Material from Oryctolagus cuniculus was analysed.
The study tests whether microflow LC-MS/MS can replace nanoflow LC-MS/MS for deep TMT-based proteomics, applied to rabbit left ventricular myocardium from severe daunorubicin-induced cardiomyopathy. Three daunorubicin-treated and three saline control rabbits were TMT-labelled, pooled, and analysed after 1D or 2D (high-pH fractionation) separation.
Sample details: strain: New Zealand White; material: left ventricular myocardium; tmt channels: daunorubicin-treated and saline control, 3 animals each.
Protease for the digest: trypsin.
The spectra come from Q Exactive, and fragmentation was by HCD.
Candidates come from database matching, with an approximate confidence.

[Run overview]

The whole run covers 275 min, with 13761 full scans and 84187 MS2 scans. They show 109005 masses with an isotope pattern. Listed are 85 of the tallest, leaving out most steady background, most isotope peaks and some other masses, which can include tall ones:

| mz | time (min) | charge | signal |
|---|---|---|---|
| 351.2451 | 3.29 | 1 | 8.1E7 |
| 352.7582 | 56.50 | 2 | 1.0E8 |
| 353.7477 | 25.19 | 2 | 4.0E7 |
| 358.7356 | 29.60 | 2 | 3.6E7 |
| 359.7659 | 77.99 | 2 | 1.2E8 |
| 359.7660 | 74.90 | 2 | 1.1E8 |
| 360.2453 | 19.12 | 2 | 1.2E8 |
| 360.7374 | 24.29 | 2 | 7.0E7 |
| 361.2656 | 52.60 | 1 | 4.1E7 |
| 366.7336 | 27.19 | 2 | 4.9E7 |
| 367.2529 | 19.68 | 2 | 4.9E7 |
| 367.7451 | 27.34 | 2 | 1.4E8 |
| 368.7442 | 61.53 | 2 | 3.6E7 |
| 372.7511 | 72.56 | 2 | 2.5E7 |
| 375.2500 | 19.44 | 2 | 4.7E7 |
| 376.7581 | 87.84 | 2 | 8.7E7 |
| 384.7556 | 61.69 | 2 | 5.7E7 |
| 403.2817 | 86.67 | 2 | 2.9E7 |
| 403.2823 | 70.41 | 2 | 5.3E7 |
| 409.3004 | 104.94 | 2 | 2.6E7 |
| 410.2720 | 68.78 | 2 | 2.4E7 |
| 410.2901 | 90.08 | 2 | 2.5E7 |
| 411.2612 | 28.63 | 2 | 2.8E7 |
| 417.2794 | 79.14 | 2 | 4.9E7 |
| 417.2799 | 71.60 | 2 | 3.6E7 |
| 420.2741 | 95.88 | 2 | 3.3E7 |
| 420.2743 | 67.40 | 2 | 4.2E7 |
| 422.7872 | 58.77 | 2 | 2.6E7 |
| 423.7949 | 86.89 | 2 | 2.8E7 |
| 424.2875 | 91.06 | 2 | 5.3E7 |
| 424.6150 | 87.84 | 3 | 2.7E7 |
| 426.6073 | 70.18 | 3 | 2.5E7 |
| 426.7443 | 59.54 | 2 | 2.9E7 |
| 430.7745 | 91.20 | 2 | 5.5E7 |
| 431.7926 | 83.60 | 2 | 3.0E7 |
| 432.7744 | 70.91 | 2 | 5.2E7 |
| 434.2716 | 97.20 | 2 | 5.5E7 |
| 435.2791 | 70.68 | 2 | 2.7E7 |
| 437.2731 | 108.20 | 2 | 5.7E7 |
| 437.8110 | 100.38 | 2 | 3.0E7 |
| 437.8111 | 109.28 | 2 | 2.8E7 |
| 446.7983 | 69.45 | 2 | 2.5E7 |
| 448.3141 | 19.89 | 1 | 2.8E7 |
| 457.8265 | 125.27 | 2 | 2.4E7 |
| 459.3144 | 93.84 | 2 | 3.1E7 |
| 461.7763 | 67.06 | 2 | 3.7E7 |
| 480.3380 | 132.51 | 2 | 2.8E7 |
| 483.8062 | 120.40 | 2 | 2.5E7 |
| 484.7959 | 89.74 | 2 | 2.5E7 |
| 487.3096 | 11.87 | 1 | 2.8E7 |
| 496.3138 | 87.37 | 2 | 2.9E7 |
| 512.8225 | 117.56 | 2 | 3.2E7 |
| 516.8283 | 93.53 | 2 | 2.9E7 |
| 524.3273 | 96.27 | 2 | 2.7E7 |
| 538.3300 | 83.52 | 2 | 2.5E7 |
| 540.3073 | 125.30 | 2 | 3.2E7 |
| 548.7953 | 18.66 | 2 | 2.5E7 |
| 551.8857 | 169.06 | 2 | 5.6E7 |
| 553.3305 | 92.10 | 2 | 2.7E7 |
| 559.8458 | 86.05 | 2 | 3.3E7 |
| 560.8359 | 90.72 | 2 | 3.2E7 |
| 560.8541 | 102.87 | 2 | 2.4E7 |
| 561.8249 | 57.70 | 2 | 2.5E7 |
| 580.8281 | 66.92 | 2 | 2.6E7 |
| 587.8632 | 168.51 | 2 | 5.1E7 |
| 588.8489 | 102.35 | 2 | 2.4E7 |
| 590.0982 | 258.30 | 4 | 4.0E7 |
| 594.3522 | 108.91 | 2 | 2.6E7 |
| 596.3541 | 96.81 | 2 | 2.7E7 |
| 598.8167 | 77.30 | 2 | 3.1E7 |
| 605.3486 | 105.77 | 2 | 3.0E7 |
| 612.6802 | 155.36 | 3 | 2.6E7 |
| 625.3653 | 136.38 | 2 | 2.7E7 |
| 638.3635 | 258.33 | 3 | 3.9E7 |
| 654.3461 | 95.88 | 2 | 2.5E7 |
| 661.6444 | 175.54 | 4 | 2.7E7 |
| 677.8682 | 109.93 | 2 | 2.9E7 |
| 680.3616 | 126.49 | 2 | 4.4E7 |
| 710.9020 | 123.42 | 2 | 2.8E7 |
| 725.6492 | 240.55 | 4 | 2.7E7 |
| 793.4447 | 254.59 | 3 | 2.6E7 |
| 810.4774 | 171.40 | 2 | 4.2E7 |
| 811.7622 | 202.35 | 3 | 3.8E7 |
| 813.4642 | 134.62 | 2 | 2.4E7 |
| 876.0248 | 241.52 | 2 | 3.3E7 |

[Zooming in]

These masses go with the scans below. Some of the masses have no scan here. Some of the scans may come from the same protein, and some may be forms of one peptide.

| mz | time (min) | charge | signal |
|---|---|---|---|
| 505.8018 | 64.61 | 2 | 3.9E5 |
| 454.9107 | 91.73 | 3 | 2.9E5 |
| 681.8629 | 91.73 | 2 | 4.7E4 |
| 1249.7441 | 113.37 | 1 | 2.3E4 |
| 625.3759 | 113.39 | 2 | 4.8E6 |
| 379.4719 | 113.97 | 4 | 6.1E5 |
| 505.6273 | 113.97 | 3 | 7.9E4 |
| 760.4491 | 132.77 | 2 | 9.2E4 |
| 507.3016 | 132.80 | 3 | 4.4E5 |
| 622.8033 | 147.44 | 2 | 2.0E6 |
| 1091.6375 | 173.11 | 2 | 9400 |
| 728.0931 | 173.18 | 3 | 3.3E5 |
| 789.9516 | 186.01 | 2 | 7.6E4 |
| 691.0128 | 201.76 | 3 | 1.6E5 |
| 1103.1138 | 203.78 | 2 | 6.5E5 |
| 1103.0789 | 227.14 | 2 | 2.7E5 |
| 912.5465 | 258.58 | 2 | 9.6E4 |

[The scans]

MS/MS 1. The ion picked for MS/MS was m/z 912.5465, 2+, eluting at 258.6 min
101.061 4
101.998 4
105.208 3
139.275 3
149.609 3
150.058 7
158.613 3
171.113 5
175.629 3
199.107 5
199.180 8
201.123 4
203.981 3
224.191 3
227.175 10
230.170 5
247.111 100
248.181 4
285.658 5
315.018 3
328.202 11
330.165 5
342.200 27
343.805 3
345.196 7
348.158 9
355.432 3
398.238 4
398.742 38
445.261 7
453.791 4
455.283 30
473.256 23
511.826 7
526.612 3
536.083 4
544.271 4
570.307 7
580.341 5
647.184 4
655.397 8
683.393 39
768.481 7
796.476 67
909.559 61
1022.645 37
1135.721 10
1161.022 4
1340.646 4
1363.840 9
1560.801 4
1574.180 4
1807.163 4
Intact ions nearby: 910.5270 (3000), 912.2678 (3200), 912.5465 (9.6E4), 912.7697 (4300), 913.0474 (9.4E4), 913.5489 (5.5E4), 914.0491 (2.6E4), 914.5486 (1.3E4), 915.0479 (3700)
Call: (tmt)-DQPIILLLLDITPM (99%)
Protein: Malate dehydrogenase (MDH1, G1SQG5)
Labelled peaks: 150.06: y1+; 247.11: y2+; 348.16: y3+; 345.20: b1+; 473.26: b2+; 570.31: b3+; 683.39: b4+; 796.48: b5+; 909.56: b6+; 1022.65: b7+; 1135.72: b8+; 1363.84: b10+; 445.26: a2+; 655.40: a4+; 768.48: a5+; 171.11: internal TP-CO; 199.11: internal TP; 199.18: internal II-CO; 227.18: internal II; 330.17: internal DIT; 342.20: internal LLD; 455.28: internal LLLD; 230.17: cleaved tag

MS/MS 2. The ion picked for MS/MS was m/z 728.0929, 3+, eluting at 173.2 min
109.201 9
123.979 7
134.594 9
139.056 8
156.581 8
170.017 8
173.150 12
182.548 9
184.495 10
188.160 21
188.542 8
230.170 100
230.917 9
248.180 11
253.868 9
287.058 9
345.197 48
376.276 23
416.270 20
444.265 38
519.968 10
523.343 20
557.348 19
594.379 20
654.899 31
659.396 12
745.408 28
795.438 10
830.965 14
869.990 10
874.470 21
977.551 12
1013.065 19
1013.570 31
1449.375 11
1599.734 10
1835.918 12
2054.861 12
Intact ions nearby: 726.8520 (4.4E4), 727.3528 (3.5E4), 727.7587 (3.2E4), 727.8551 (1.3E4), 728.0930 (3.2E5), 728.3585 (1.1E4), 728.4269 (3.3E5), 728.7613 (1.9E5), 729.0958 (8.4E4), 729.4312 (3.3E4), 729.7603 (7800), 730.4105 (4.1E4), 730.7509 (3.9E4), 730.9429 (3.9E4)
Call: (tmt)-DVITTDK(tmt)EEVAFK(tmt) (99%)
Protein: Malate dehydrogenase (MDH1, G1SQG5)
Labelled peaks: 376.28: y1+; 523.34: y2+; 594.38: y3+; 654.90: y7++; 345.20: b1+; 444.27: b2+; 557.35: b3+; 874.47: b6+; 745.41: b9++; 416.27: a2+; 230.17: cleaved tag

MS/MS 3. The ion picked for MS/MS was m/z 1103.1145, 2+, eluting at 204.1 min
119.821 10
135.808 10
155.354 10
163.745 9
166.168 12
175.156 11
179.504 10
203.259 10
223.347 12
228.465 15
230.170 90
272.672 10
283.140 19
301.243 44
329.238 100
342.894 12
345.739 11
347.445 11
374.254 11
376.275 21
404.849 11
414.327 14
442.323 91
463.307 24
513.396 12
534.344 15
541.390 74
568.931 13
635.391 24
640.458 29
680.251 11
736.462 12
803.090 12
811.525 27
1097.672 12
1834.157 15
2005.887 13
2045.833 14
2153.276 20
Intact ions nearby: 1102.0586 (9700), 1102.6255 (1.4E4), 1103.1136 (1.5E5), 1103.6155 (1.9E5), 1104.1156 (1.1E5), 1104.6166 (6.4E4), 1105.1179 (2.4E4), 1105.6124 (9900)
Call: (tmt)-VIVVGNPANTNC(mmts)LTASK(tmt) (99%)
Protein: Malate dehydrogenase (MDH1, G1SQG5)
Labelled peaks: 376.28: y1+; 463.31: y2+; 534.34: y3+; 635.39: y4+; 329.24: b1+; 442.32: b2+; 541.39: b3+; 640.46: b4+; 811.53: b6+; 301.24: a1+; 414.33: a2+; 513.40: a3+; 283.14: internal NPA; 230.17: cleaved tag

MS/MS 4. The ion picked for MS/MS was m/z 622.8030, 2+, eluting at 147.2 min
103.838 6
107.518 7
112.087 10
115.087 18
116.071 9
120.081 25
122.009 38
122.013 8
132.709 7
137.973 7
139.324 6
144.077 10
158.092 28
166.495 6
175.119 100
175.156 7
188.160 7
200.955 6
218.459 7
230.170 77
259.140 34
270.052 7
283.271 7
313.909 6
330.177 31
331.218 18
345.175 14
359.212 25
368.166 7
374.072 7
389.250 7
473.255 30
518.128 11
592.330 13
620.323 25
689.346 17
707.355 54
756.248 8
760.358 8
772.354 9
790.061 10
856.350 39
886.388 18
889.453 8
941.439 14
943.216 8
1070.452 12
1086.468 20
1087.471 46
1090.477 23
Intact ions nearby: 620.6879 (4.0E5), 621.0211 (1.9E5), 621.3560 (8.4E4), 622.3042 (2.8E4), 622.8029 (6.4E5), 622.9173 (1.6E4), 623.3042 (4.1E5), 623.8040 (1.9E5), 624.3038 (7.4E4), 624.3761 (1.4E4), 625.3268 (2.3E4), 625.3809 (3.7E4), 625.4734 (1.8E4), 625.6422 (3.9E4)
Call: (tmt)-ENFSC(mmts)LTR (99%)
Protein: Malate dehydrogenase (MDH1, G1SQG5)
Labelled peaks: 175.12: y1+; 389.25: y3+; 772.35: y6+; 886.39: y7+; 359.21: b1+; 473.26: b2+; 620.32: b3+; 707.36: b4+; 856.35: b5+; 158.09: y1-NH3+; 259.14: y2-NH3+; 689.35: b4-H2O+; 331.22: a1+; 592.33: a3+; 112.09: Imm-R-NH3; 120.08: Imm-F; 230.17: cleaved tag

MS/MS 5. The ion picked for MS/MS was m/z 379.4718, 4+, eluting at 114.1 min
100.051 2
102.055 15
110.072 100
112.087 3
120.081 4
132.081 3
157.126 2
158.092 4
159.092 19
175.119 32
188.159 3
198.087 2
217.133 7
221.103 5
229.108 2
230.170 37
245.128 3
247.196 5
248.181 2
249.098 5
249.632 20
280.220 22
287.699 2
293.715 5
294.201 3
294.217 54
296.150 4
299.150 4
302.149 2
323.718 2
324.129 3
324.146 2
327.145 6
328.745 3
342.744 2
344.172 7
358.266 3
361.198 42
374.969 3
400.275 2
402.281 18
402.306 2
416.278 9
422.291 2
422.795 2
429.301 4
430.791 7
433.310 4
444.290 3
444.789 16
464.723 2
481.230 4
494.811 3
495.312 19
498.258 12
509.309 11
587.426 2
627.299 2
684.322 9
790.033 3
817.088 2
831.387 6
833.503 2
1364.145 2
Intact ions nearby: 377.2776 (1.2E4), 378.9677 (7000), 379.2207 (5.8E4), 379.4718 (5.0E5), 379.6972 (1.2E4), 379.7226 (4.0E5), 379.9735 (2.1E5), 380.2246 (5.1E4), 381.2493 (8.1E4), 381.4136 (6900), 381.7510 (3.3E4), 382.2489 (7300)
Call: (tmt)-K(tmt)PFGEHWR (99%)
Protein: Succinate dehydrogenase [ubiquinone] flavoprotein subunit, mitochondrial (SDHA, G1U7G6)
Labelled peaks: 175.12: y1+; 361.20: y2+; 498.26: y3+; 249.63: y3++; 627.30: y4+; 684.32: y5+; 831.39: y6+; 464.72: y7++; 587.43: b1+; 294.22: b1++; 342.74: b2++; 416.28: b3++; 444.79: b4++; 509.31: b5++; 158.09: y1-NH3+; 344.17: y2-NH3+; 481.23: y3-NH3+; 374.97: p-H2O++++; 217.13: internal PF-CO; 245.13: internal PF; 296.15: internal HW-CO; 302.15: internal PFG; 324.13: internal GEH; 324.15: internal HW; 102.06: Imm-E; 110.07: Imm-H; 112.09: Imm-R-NH3; 120.08: Imm-F; 159.09: Imm-W; 230.17: cleaved tag

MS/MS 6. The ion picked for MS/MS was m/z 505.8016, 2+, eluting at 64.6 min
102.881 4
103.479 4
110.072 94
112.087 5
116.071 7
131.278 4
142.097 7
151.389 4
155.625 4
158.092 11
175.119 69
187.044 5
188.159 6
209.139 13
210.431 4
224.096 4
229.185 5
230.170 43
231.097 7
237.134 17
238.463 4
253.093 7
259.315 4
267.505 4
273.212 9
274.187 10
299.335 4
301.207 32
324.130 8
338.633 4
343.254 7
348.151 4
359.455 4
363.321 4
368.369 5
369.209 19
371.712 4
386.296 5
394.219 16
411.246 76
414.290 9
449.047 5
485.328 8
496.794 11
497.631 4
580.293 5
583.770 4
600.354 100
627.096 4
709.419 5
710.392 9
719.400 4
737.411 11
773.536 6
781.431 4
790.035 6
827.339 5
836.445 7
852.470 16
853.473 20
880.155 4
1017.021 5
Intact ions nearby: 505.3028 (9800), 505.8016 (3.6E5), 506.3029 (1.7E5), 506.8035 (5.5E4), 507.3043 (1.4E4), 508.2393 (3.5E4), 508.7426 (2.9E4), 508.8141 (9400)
Call: (tmt)-AIADHVR (98%)
Protein: Malate dehydrogenase (MDH1, G1SQG5)
Labelled peaks: 175.12: y1+; 274.19: y2+; 411.25: y3+; 710.39: y6+; 301.21: b1+; 414.29: b2+; 485.33: b3+; 600.35: b4+; 737.41: b5+; 369.21: b5++; 158.09: y1-NH3+; 394.22: y3-NH3+; 719.40: b5-H2O+; 273.21: a1+; 386.30: a2+; 709.42: a5+; 496.79: p-H2O++; 209.14: internal HV-CO; 237.13: internal HV; 253.09: internal DH; 324.13: internal ADH; 110.07: Imm-H; 112.09: Imm-R-NH3; 230.17: cleaved tag

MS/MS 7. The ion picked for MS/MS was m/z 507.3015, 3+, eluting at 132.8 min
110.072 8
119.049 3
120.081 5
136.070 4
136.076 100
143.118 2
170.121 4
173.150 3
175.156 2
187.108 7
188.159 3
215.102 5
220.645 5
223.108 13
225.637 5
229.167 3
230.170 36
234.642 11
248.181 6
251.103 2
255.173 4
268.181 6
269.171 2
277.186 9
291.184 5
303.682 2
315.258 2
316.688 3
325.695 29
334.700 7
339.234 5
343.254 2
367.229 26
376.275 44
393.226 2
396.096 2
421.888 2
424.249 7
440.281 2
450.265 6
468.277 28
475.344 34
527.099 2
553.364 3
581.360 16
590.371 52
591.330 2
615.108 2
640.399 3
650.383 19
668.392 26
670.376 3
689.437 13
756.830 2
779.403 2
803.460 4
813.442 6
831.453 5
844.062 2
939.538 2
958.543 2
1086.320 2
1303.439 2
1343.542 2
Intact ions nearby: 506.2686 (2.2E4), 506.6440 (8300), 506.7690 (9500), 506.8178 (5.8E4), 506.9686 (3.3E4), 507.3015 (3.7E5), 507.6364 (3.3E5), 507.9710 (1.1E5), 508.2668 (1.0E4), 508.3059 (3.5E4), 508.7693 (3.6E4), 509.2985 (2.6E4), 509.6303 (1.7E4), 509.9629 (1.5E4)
Call: (tmt)-HTLSYVDVK(tmt) (99%)
Protein: Succinate dehydrogenase [ubiquinone] flavoprotein subunit, mitochondrial (SDHA, G1U7G6)
Labelled peaks: 376.28: y1+; 475.34: y2+; 590.37: y3+; 689.44: y4+; 939.54: y6+; 367.23: b1+; 468.28: b2+; 234.64: b2++; 581.36: b3+; 291.18: b3++; 668.39: b4+; 334.70: b4++; 831.45: b5+; 450.27: b2-H2O+; 225.64: b2-H2O++; 650.38: b4-H2O+; 325.70: b4-H2O++; 813.44: b5-H2O+; 339.23: a1+; 440.28: a2+; 553.36: a3+; 640.40: a4+; 803.46: a5+; 187.11: internal VD-CO; 215.10: internal VD; 223.11: internal SY-CO; 251.10: internal SY; 110.07: Imm-H; 136.08: Imm-Y; 230.17: cleaved tag

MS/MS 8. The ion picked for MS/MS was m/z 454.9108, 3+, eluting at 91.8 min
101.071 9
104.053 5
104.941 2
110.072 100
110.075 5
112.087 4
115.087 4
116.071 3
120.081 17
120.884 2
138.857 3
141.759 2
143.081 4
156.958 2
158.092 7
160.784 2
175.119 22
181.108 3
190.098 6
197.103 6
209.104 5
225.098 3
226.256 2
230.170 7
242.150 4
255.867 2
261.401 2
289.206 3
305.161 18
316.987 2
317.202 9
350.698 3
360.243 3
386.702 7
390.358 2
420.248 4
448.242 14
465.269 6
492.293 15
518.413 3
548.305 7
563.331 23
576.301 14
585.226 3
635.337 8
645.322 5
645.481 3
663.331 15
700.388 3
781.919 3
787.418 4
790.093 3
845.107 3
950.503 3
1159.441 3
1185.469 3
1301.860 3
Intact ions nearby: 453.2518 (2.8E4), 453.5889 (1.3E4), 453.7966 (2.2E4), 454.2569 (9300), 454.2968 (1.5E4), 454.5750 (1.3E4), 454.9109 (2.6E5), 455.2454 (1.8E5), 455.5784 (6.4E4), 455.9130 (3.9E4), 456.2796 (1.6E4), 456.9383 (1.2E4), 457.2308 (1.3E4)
Call: (tmt)-SMQSHAAVFR (99%)
Protein: Succinate dehydrogenase [ubiquinone] flavoprotein subunit, mitochondrial (SDHA, G1U7G6)
Labelled peaks: 175.12: y1+; 492.29: y4+; 563.33: y5+; 700.39: y6+; 350.70: y6++; 787.42: y7+; 317.20: b1+; 448.24: b2+; 576.30: b3+; 663.33: b4+; 158.09: y1-NH3+; 305.16: y2-NH3+; 645.32: b4-H2O+; 289.21: a1+; 420.25: a2+; 548.31: a3+; 635.34: a4+; 115.09: internal AA-CO; 143.08: internal AA; 181.11: internal HA-CO; 197.10: internal SH-CO; 209.10: internal HA; 225.10: internal SH; 242.15: internal AAV; 101.07: Imm-Q; 104.05: Imm-M; 110.07: Imm-H; 112.09: Imm-R-NH3; 120.08: Imm-F; 230.17: cleaved tag

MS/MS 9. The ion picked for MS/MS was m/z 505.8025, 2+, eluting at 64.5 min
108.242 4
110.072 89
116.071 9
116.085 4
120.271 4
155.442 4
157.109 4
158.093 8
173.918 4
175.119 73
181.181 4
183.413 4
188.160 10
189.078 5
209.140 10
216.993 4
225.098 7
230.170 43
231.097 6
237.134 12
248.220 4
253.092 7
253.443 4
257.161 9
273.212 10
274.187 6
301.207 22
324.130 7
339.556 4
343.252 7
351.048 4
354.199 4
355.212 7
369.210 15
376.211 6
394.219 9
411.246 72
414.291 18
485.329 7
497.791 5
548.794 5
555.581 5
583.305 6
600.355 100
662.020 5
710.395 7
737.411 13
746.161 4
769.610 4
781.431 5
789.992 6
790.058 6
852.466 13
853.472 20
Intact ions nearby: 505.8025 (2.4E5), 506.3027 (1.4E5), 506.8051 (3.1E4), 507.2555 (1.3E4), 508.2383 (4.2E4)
The same precursor as scan 6 and at about the same time. The peaks in common include scan 6's b3+, b4+, b5+, b5++, y1+, y2+, y3+ and y6+.
Call: (tmt)-AIADHVR (98%)
Protein: Malate dehydrogenase (MDH1, G1SQG5)
Labelled peaks: 175.12: y1+; 274.19: y2+; 411.25: y3+; 710.40: y6+; 301.21: b1+; 414.29: b2+; 485.33: b3+; 600.36: b4+; 737.41: b5+; 369.21: b5++; 157.11: y1-H2O+; 158.09: y1-NH3+; 257.16: y2-NH3+; 394.22: y3-NH3+; 273.21: a1+; 209.14: internal HV-CO; 225.10: internal DH-CO; 237.13: internal HV; 253.09: internal DH; 324.13: internal ADH; 110.07: Imm-H; 230.17: cleaved tag

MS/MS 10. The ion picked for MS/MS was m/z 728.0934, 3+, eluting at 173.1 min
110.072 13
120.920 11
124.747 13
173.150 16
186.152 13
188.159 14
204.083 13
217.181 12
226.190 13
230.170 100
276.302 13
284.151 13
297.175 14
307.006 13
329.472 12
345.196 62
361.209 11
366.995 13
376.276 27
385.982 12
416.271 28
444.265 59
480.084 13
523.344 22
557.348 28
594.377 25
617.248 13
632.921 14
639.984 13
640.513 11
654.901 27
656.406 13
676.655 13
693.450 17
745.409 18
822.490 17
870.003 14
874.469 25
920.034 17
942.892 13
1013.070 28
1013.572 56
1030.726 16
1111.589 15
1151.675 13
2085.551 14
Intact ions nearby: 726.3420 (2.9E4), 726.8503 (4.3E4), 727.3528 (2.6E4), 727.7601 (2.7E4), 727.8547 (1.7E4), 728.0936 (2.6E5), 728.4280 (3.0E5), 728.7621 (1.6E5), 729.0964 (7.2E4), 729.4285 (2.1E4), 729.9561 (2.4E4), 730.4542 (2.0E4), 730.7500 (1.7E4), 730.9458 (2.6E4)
Same precursor as scan 2 and at about the same time. The peaks in common include that scan's b2+, b3+, b6+, b9++, y1+, y2+, y3+ and y7++.
Call: (tmt)-DVITTDK(tmt)EEVAFK(tmt) (99%)
Protein: Malate dehydrogenase (MDH1, G1SQG5)
Labelled peaks: 376.28: y1+; 523.34: y2+; 594.38: y3+; 693.45: y4+; 822.49: y5+; 654.90: y7++; 870.00: y11++; 345.20: b1+; 444.27: b2+; 557.35: b3+; 874.47: b6+; 745.41: b9++; 416.27: a2+; 230.17: cleaved tag

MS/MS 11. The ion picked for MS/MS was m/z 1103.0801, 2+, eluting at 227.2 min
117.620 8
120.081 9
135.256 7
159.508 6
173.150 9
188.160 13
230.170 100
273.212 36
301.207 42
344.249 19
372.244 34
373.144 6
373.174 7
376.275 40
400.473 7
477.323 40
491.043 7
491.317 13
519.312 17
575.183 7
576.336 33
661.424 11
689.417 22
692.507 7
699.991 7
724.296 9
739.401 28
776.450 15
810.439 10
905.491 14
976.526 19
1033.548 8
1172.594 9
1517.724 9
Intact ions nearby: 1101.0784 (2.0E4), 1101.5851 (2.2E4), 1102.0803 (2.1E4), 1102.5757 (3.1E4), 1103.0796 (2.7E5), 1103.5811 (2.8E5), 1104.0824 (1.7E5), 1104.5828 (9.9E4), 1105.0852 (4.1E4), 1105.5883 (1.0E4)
Call: (tmt)-AAFGLSEAGFNTAC(mmts)ITK(tmt) (99%)
Protein: Succinate dehydrogenase [ubiquinone] flavoprotein subunit, mitochondrial (SDHA, G1U7G6)
Labelled peaks: 376.28: y1+; 477.32: y2+; 739.40: y4+; 810.44: y5+; 1172.59: y8+; 301.21: b1+; 372.24: b2+; 519.31: b3+; 576.34: b4+; 689.42: b5+; 776.45: b6+; 905.49: b7+; 976.53: b8+; 1033.55: b9+; 273.21: a1+; 344.25: a2+; 491.32: a3+; 661.42: a5+; 120.08: Imm-F; 230.17: cleaved tag

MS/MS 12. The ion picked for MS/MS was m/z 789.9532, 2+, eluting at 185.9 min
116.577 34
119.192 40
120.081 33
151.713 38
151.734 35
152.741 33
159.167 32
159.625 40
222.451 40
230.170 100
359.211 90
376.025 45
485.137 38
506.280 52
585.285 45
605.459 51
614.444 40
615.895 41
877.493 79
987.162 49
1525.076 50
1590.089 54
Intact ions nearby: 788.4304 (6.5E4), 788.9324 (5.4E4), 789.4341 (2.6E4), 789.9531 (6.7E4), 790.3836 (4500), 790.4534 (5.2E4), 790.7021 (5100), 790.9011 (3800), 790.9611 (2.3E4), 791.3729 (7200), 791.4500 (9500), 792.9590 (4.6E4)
Call: (tmt)-EFPVPEQFK(tmt) (60%)
Protein: Adenylyl cyclase-associated protein (CAP2, G1SG83), if the peptide is right
Labelled peaks: 877.49: y5+; 359.21: b1+; 506.28: b2+; 120.08: Imm-F; 230.17: cleaved tag

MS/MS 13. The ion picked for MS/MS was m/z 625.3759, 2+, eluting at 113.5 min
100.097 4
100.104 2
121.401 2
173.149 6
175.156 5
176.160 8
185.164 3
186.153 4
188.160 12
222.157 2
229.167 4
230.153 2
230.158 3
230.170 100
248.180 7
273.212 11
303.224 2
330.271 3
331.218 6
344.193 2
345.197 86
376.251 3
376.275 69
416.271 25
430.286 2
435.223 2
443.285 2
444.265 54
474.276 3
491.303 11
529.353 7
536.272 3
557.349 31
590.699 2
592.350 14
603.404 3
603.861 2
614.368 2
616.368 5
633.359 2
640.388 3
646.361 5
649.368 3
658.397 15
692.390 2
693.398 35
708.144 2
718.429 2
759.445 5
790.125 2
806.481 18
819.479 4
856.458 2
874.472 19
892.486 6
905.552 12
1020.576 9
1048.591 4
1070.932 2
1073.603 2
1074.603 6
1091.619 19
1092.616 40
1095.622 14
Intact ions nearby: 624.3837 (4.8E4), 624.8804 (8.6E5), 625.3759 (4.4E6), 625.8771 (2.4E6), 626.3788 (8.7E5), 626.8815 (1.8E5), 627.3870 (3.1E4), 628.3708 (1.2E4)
Compared with scan 2, this peptide measures about 932.52 Da lighter. Shared peaks include that scan's b1+, b2+, b3+, b6+ and y1+.
Call: (tmt)-DVITTDK(tmt) (99%)
Protein: Malate dehydrogenase (MDH1, G1SQG5)
Labelled peaks: 376.28: y1+; 491.30: y2+; 592.35: y3+; 693.40: y4+; 806.48: y5+; 905.55: y6+; 345.20: b1+; 444.27: b2+; 557.35: b3+; 658.40: b4+; 759.45: b5+; 874.47: b6+; 474.28: y2-NH3+; 640.39: b4-H2O+; 856.46: b6-H2O+; 416.27: a2+; 529.35: a3+; 616.37: p-H2O++; 230.17: cleaved tag

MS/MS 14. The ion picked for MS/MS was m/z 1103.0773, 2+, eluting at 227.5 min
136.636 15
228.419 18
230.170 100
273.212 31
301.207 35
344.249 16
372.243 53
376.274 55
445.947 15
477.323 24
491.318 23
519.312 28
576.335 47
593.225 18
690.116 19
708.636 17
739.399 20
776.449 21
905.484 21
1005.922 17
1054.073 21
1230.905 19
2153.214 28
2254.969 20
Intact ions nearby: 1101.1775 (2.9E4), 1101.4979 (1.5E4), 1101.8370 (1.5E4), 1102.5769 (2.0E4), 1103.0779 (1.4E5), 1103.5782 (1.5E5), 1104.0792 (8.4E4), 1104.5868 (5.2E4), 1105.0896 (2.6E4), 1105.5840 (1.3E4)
The same precursor as scan 11 and at about the same time. Recurring here: that scan's b2+, b3+, b4+, b6+, b7+, y1+, y2+ and y4+.
Call: (tmt)-AAFGLSEAGFNTAC(mmts)ITK(tmt) (99%)
Protein: Succinate dehydrogenase [ubiquinone] flavoprotein subunit, mitochondrial (SDHA, G1U7G6)
Labelled peaks: 376.27: y1+; 477.32: y2+; 739.40: y4+; 301.21: b1+; 372.24: b2+; 519.31: b3+; 576.34: b4+; 776.45: b6+; 905.48: b7+; 273.21: a1+; 344.25: a2+; 491.32: a3+; 230.17: cleaved tag

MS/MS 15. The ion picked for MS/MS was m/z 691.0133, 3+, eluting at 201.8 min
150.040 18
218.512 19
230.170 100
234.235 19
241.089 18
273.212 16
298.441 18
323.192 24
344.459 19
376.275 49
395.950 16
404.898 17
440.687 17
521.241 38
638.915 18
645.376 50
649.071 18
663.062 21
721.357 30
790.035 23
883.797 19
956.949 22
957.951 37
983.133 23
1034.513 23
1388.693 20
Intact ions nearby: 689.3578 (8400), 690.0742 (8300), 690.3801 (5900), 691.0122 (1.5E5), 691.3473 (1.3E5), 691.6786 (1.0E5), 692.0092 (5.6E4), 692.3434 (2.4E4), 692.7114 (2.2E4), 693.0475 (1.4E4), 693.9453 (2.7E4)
Call: (tmt)-AC(mmts)ALSIAESC(mmts)RPGDK(tmt) (90%)
Protein: Succinate dehydrogenase [ubiquinone] flavoprotein subunit, mitochondrial (SDHA, G1U7G6)
Labelled peaks: 376.28: y1+; 645.38: y4+; 323.19: y4++; 521.24: b3+; 721.36: b5+; 1034.51: b8+; 273.21: a1+; 230.17: cleaved tag

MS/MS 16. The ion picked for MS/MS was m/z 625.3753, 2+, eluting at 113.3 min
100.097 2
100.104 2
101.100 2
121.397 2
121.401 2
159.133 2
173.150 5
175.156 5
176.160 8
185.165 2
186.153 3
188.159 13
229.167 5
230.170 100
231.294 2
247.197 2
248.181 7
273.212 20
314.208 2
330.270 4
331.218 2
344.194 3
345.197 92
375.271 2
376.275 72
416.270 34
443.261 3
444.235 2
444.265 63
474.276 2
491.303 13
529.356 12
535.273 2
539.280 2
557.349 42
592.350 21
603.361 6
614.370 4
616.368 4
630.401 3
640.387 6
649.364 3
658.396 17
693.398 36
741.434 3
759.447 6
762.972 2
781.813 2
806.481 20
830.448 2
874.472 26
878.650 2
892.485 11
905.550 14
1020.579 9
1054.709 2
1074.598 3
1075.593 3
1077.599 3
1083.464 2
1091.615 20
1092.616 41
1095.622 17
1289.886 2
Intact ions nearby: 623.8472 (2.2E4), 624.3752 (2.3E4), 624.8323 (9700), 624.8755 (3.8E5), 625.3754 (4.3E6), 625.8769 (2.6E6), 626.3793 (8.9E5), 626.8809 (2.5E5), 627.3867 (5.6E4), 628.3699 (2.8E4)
The same precursor as scan 13 and at about the same time. Shared peaks include scan 13's b5+, b6+, y1+, y2+, y3+, y4+, y5+ and y6+.
Call: (tmt)-DVITTDK(tmt) (99%)
Protein: Malate dehydrogenase (MDH1, G1SQG5)
Labelled peaks: 376.28: y1+; 491.30: y2+; 592.35: y3+; 693.40: y4+; 806.48: y5+; 905.55: y6+; 345.20: b1+; 444.27: b2+; 557.35: b3+; 658.40: b4+; 759.45: b5+; 874.47: b6+; 474.28: y2-NH3+; 640.39: b4-H2O+; 741.43: b5-H2O+; 416.27: a2+; 529.36: a3+; 630.40: a4+; 616.37: p-H2O++; 314.21: internal VIT; 230.17: cleaved tag

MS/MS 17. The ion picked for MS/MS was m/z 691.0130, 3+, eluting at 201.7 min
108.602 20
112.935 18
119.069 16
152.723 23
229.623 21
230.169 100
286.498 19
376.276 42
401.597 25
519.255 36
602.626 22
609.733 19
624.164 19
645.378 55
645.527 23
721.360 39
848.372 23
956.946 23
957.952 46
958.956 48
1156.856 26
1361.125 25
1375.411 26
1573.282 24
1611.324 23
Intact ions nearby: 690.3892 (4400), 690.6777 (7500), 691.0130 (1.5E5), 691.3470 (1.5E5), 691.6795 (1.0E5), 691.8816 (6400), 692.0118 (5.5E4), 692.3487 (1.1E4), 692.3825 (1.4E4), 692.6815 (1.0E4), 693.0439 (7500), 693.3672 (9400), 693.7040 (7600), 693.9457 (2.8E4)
The same precursor as scan 15 and at about the same time. Shared peaks include that scan's b5+, y1+ and y4+.
Call: (tmt)-AC(mmts)ALSIAESC(mmts)RPGDK(tmt) (90%)
Protein: Succinate dehydrogenase [ubiquinone] flavoprotein subunit, mitochondrial (SDHA, G1U7G6)
Labelled peaks: 376.28: y1+; 645.38: y4+; 519.26: y7++; 721.36: b5+; 848.37: b14++; 230.17: cleaved tag

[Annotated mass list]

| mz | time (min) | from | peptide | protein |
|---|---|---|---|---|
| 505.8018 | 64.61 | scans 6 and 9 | (tmt)-AIADHVR | MDH1 |
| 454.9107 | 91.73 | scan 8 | (tmt)-SMQSHAAVFR | SDHA |
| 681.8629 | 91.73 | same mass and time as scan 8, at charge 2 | (tmt)-SMQSHAAVFR | SDHA |
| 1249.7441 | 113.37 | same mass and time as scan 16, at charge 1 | (tmt)-DVITTDK(tmt) | MDH1 |
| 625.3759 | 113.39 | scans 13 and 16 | (tmt)-DVITTDK(tmt) | MDH1 |
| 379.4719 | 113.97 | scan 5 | (tmt)-K(tmt)PFGEHWR | SDHA |
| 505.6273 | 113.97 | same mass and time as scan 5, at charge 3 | (tmt)-K(tmt)PFGEHWR | SDHA |
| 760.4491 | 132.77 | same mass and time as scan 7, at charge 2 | (tmt)-HTLSYVDVK(tmt) | SDHA |
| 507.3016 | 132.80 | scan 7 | (tmt)-HTLSYVDVK(tmt) | SDHA |
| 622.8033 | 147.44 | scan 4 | (tmt)-ENFSC(mmts)LTR | MDH1 |
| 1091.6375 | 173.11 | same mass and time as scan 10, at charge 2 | (tmt)-DVITTDK(tmt)EEVAFK(tmt) | MDH1 |
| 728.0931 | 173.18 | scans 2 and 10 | (tmt)-DVITTDK(tmt)EEVAFK(tmt) | MDH1 |
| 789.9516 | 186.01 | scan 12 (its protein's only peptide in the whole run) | (tmt)-EFPVPEQFK(tmt) (uncertain) | CAP2, if the peptide is right (rests on one peptide) |
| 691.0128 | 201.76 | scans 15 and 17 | (tmt)-AC(mmts)ALSIAESC(mmts)RPGDK(tmt) | SDHA |
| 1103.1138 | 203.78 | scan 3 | (tmt)-VIVVGNPANTNC(mmts)LTASK(tmt) | MDH1 |
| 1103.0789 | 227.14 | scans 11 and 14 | (tmt)-AAFGLSEAGFNTAC(mmts)ITK(tmt) | SDHA |
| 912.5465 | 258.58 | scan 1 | (tmt)-DQPIILLLLDITPM | MDH1 |

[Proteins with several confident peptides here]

- Scans 1, 2, 3, 4, 6, 9, 10, 13 and 16: 6 peptides of Malate dehydrogenase (MDH1, G1SQG5). These scans cover residues 33-46, 67-79, 126-142, 150-157 and 249-255 of its 334 residues.
- Scans 5, 7, 8, 11, 14, 15 and 17: 5 peptides of Succinate dehydrogenase [ubiquinone] flavoprotein subunit, mitochondrial (SDHA, G1U7G6). These scans cover residues 110-126, 488-502, 540-549, 638-645 and 647-655 of its 686 residues.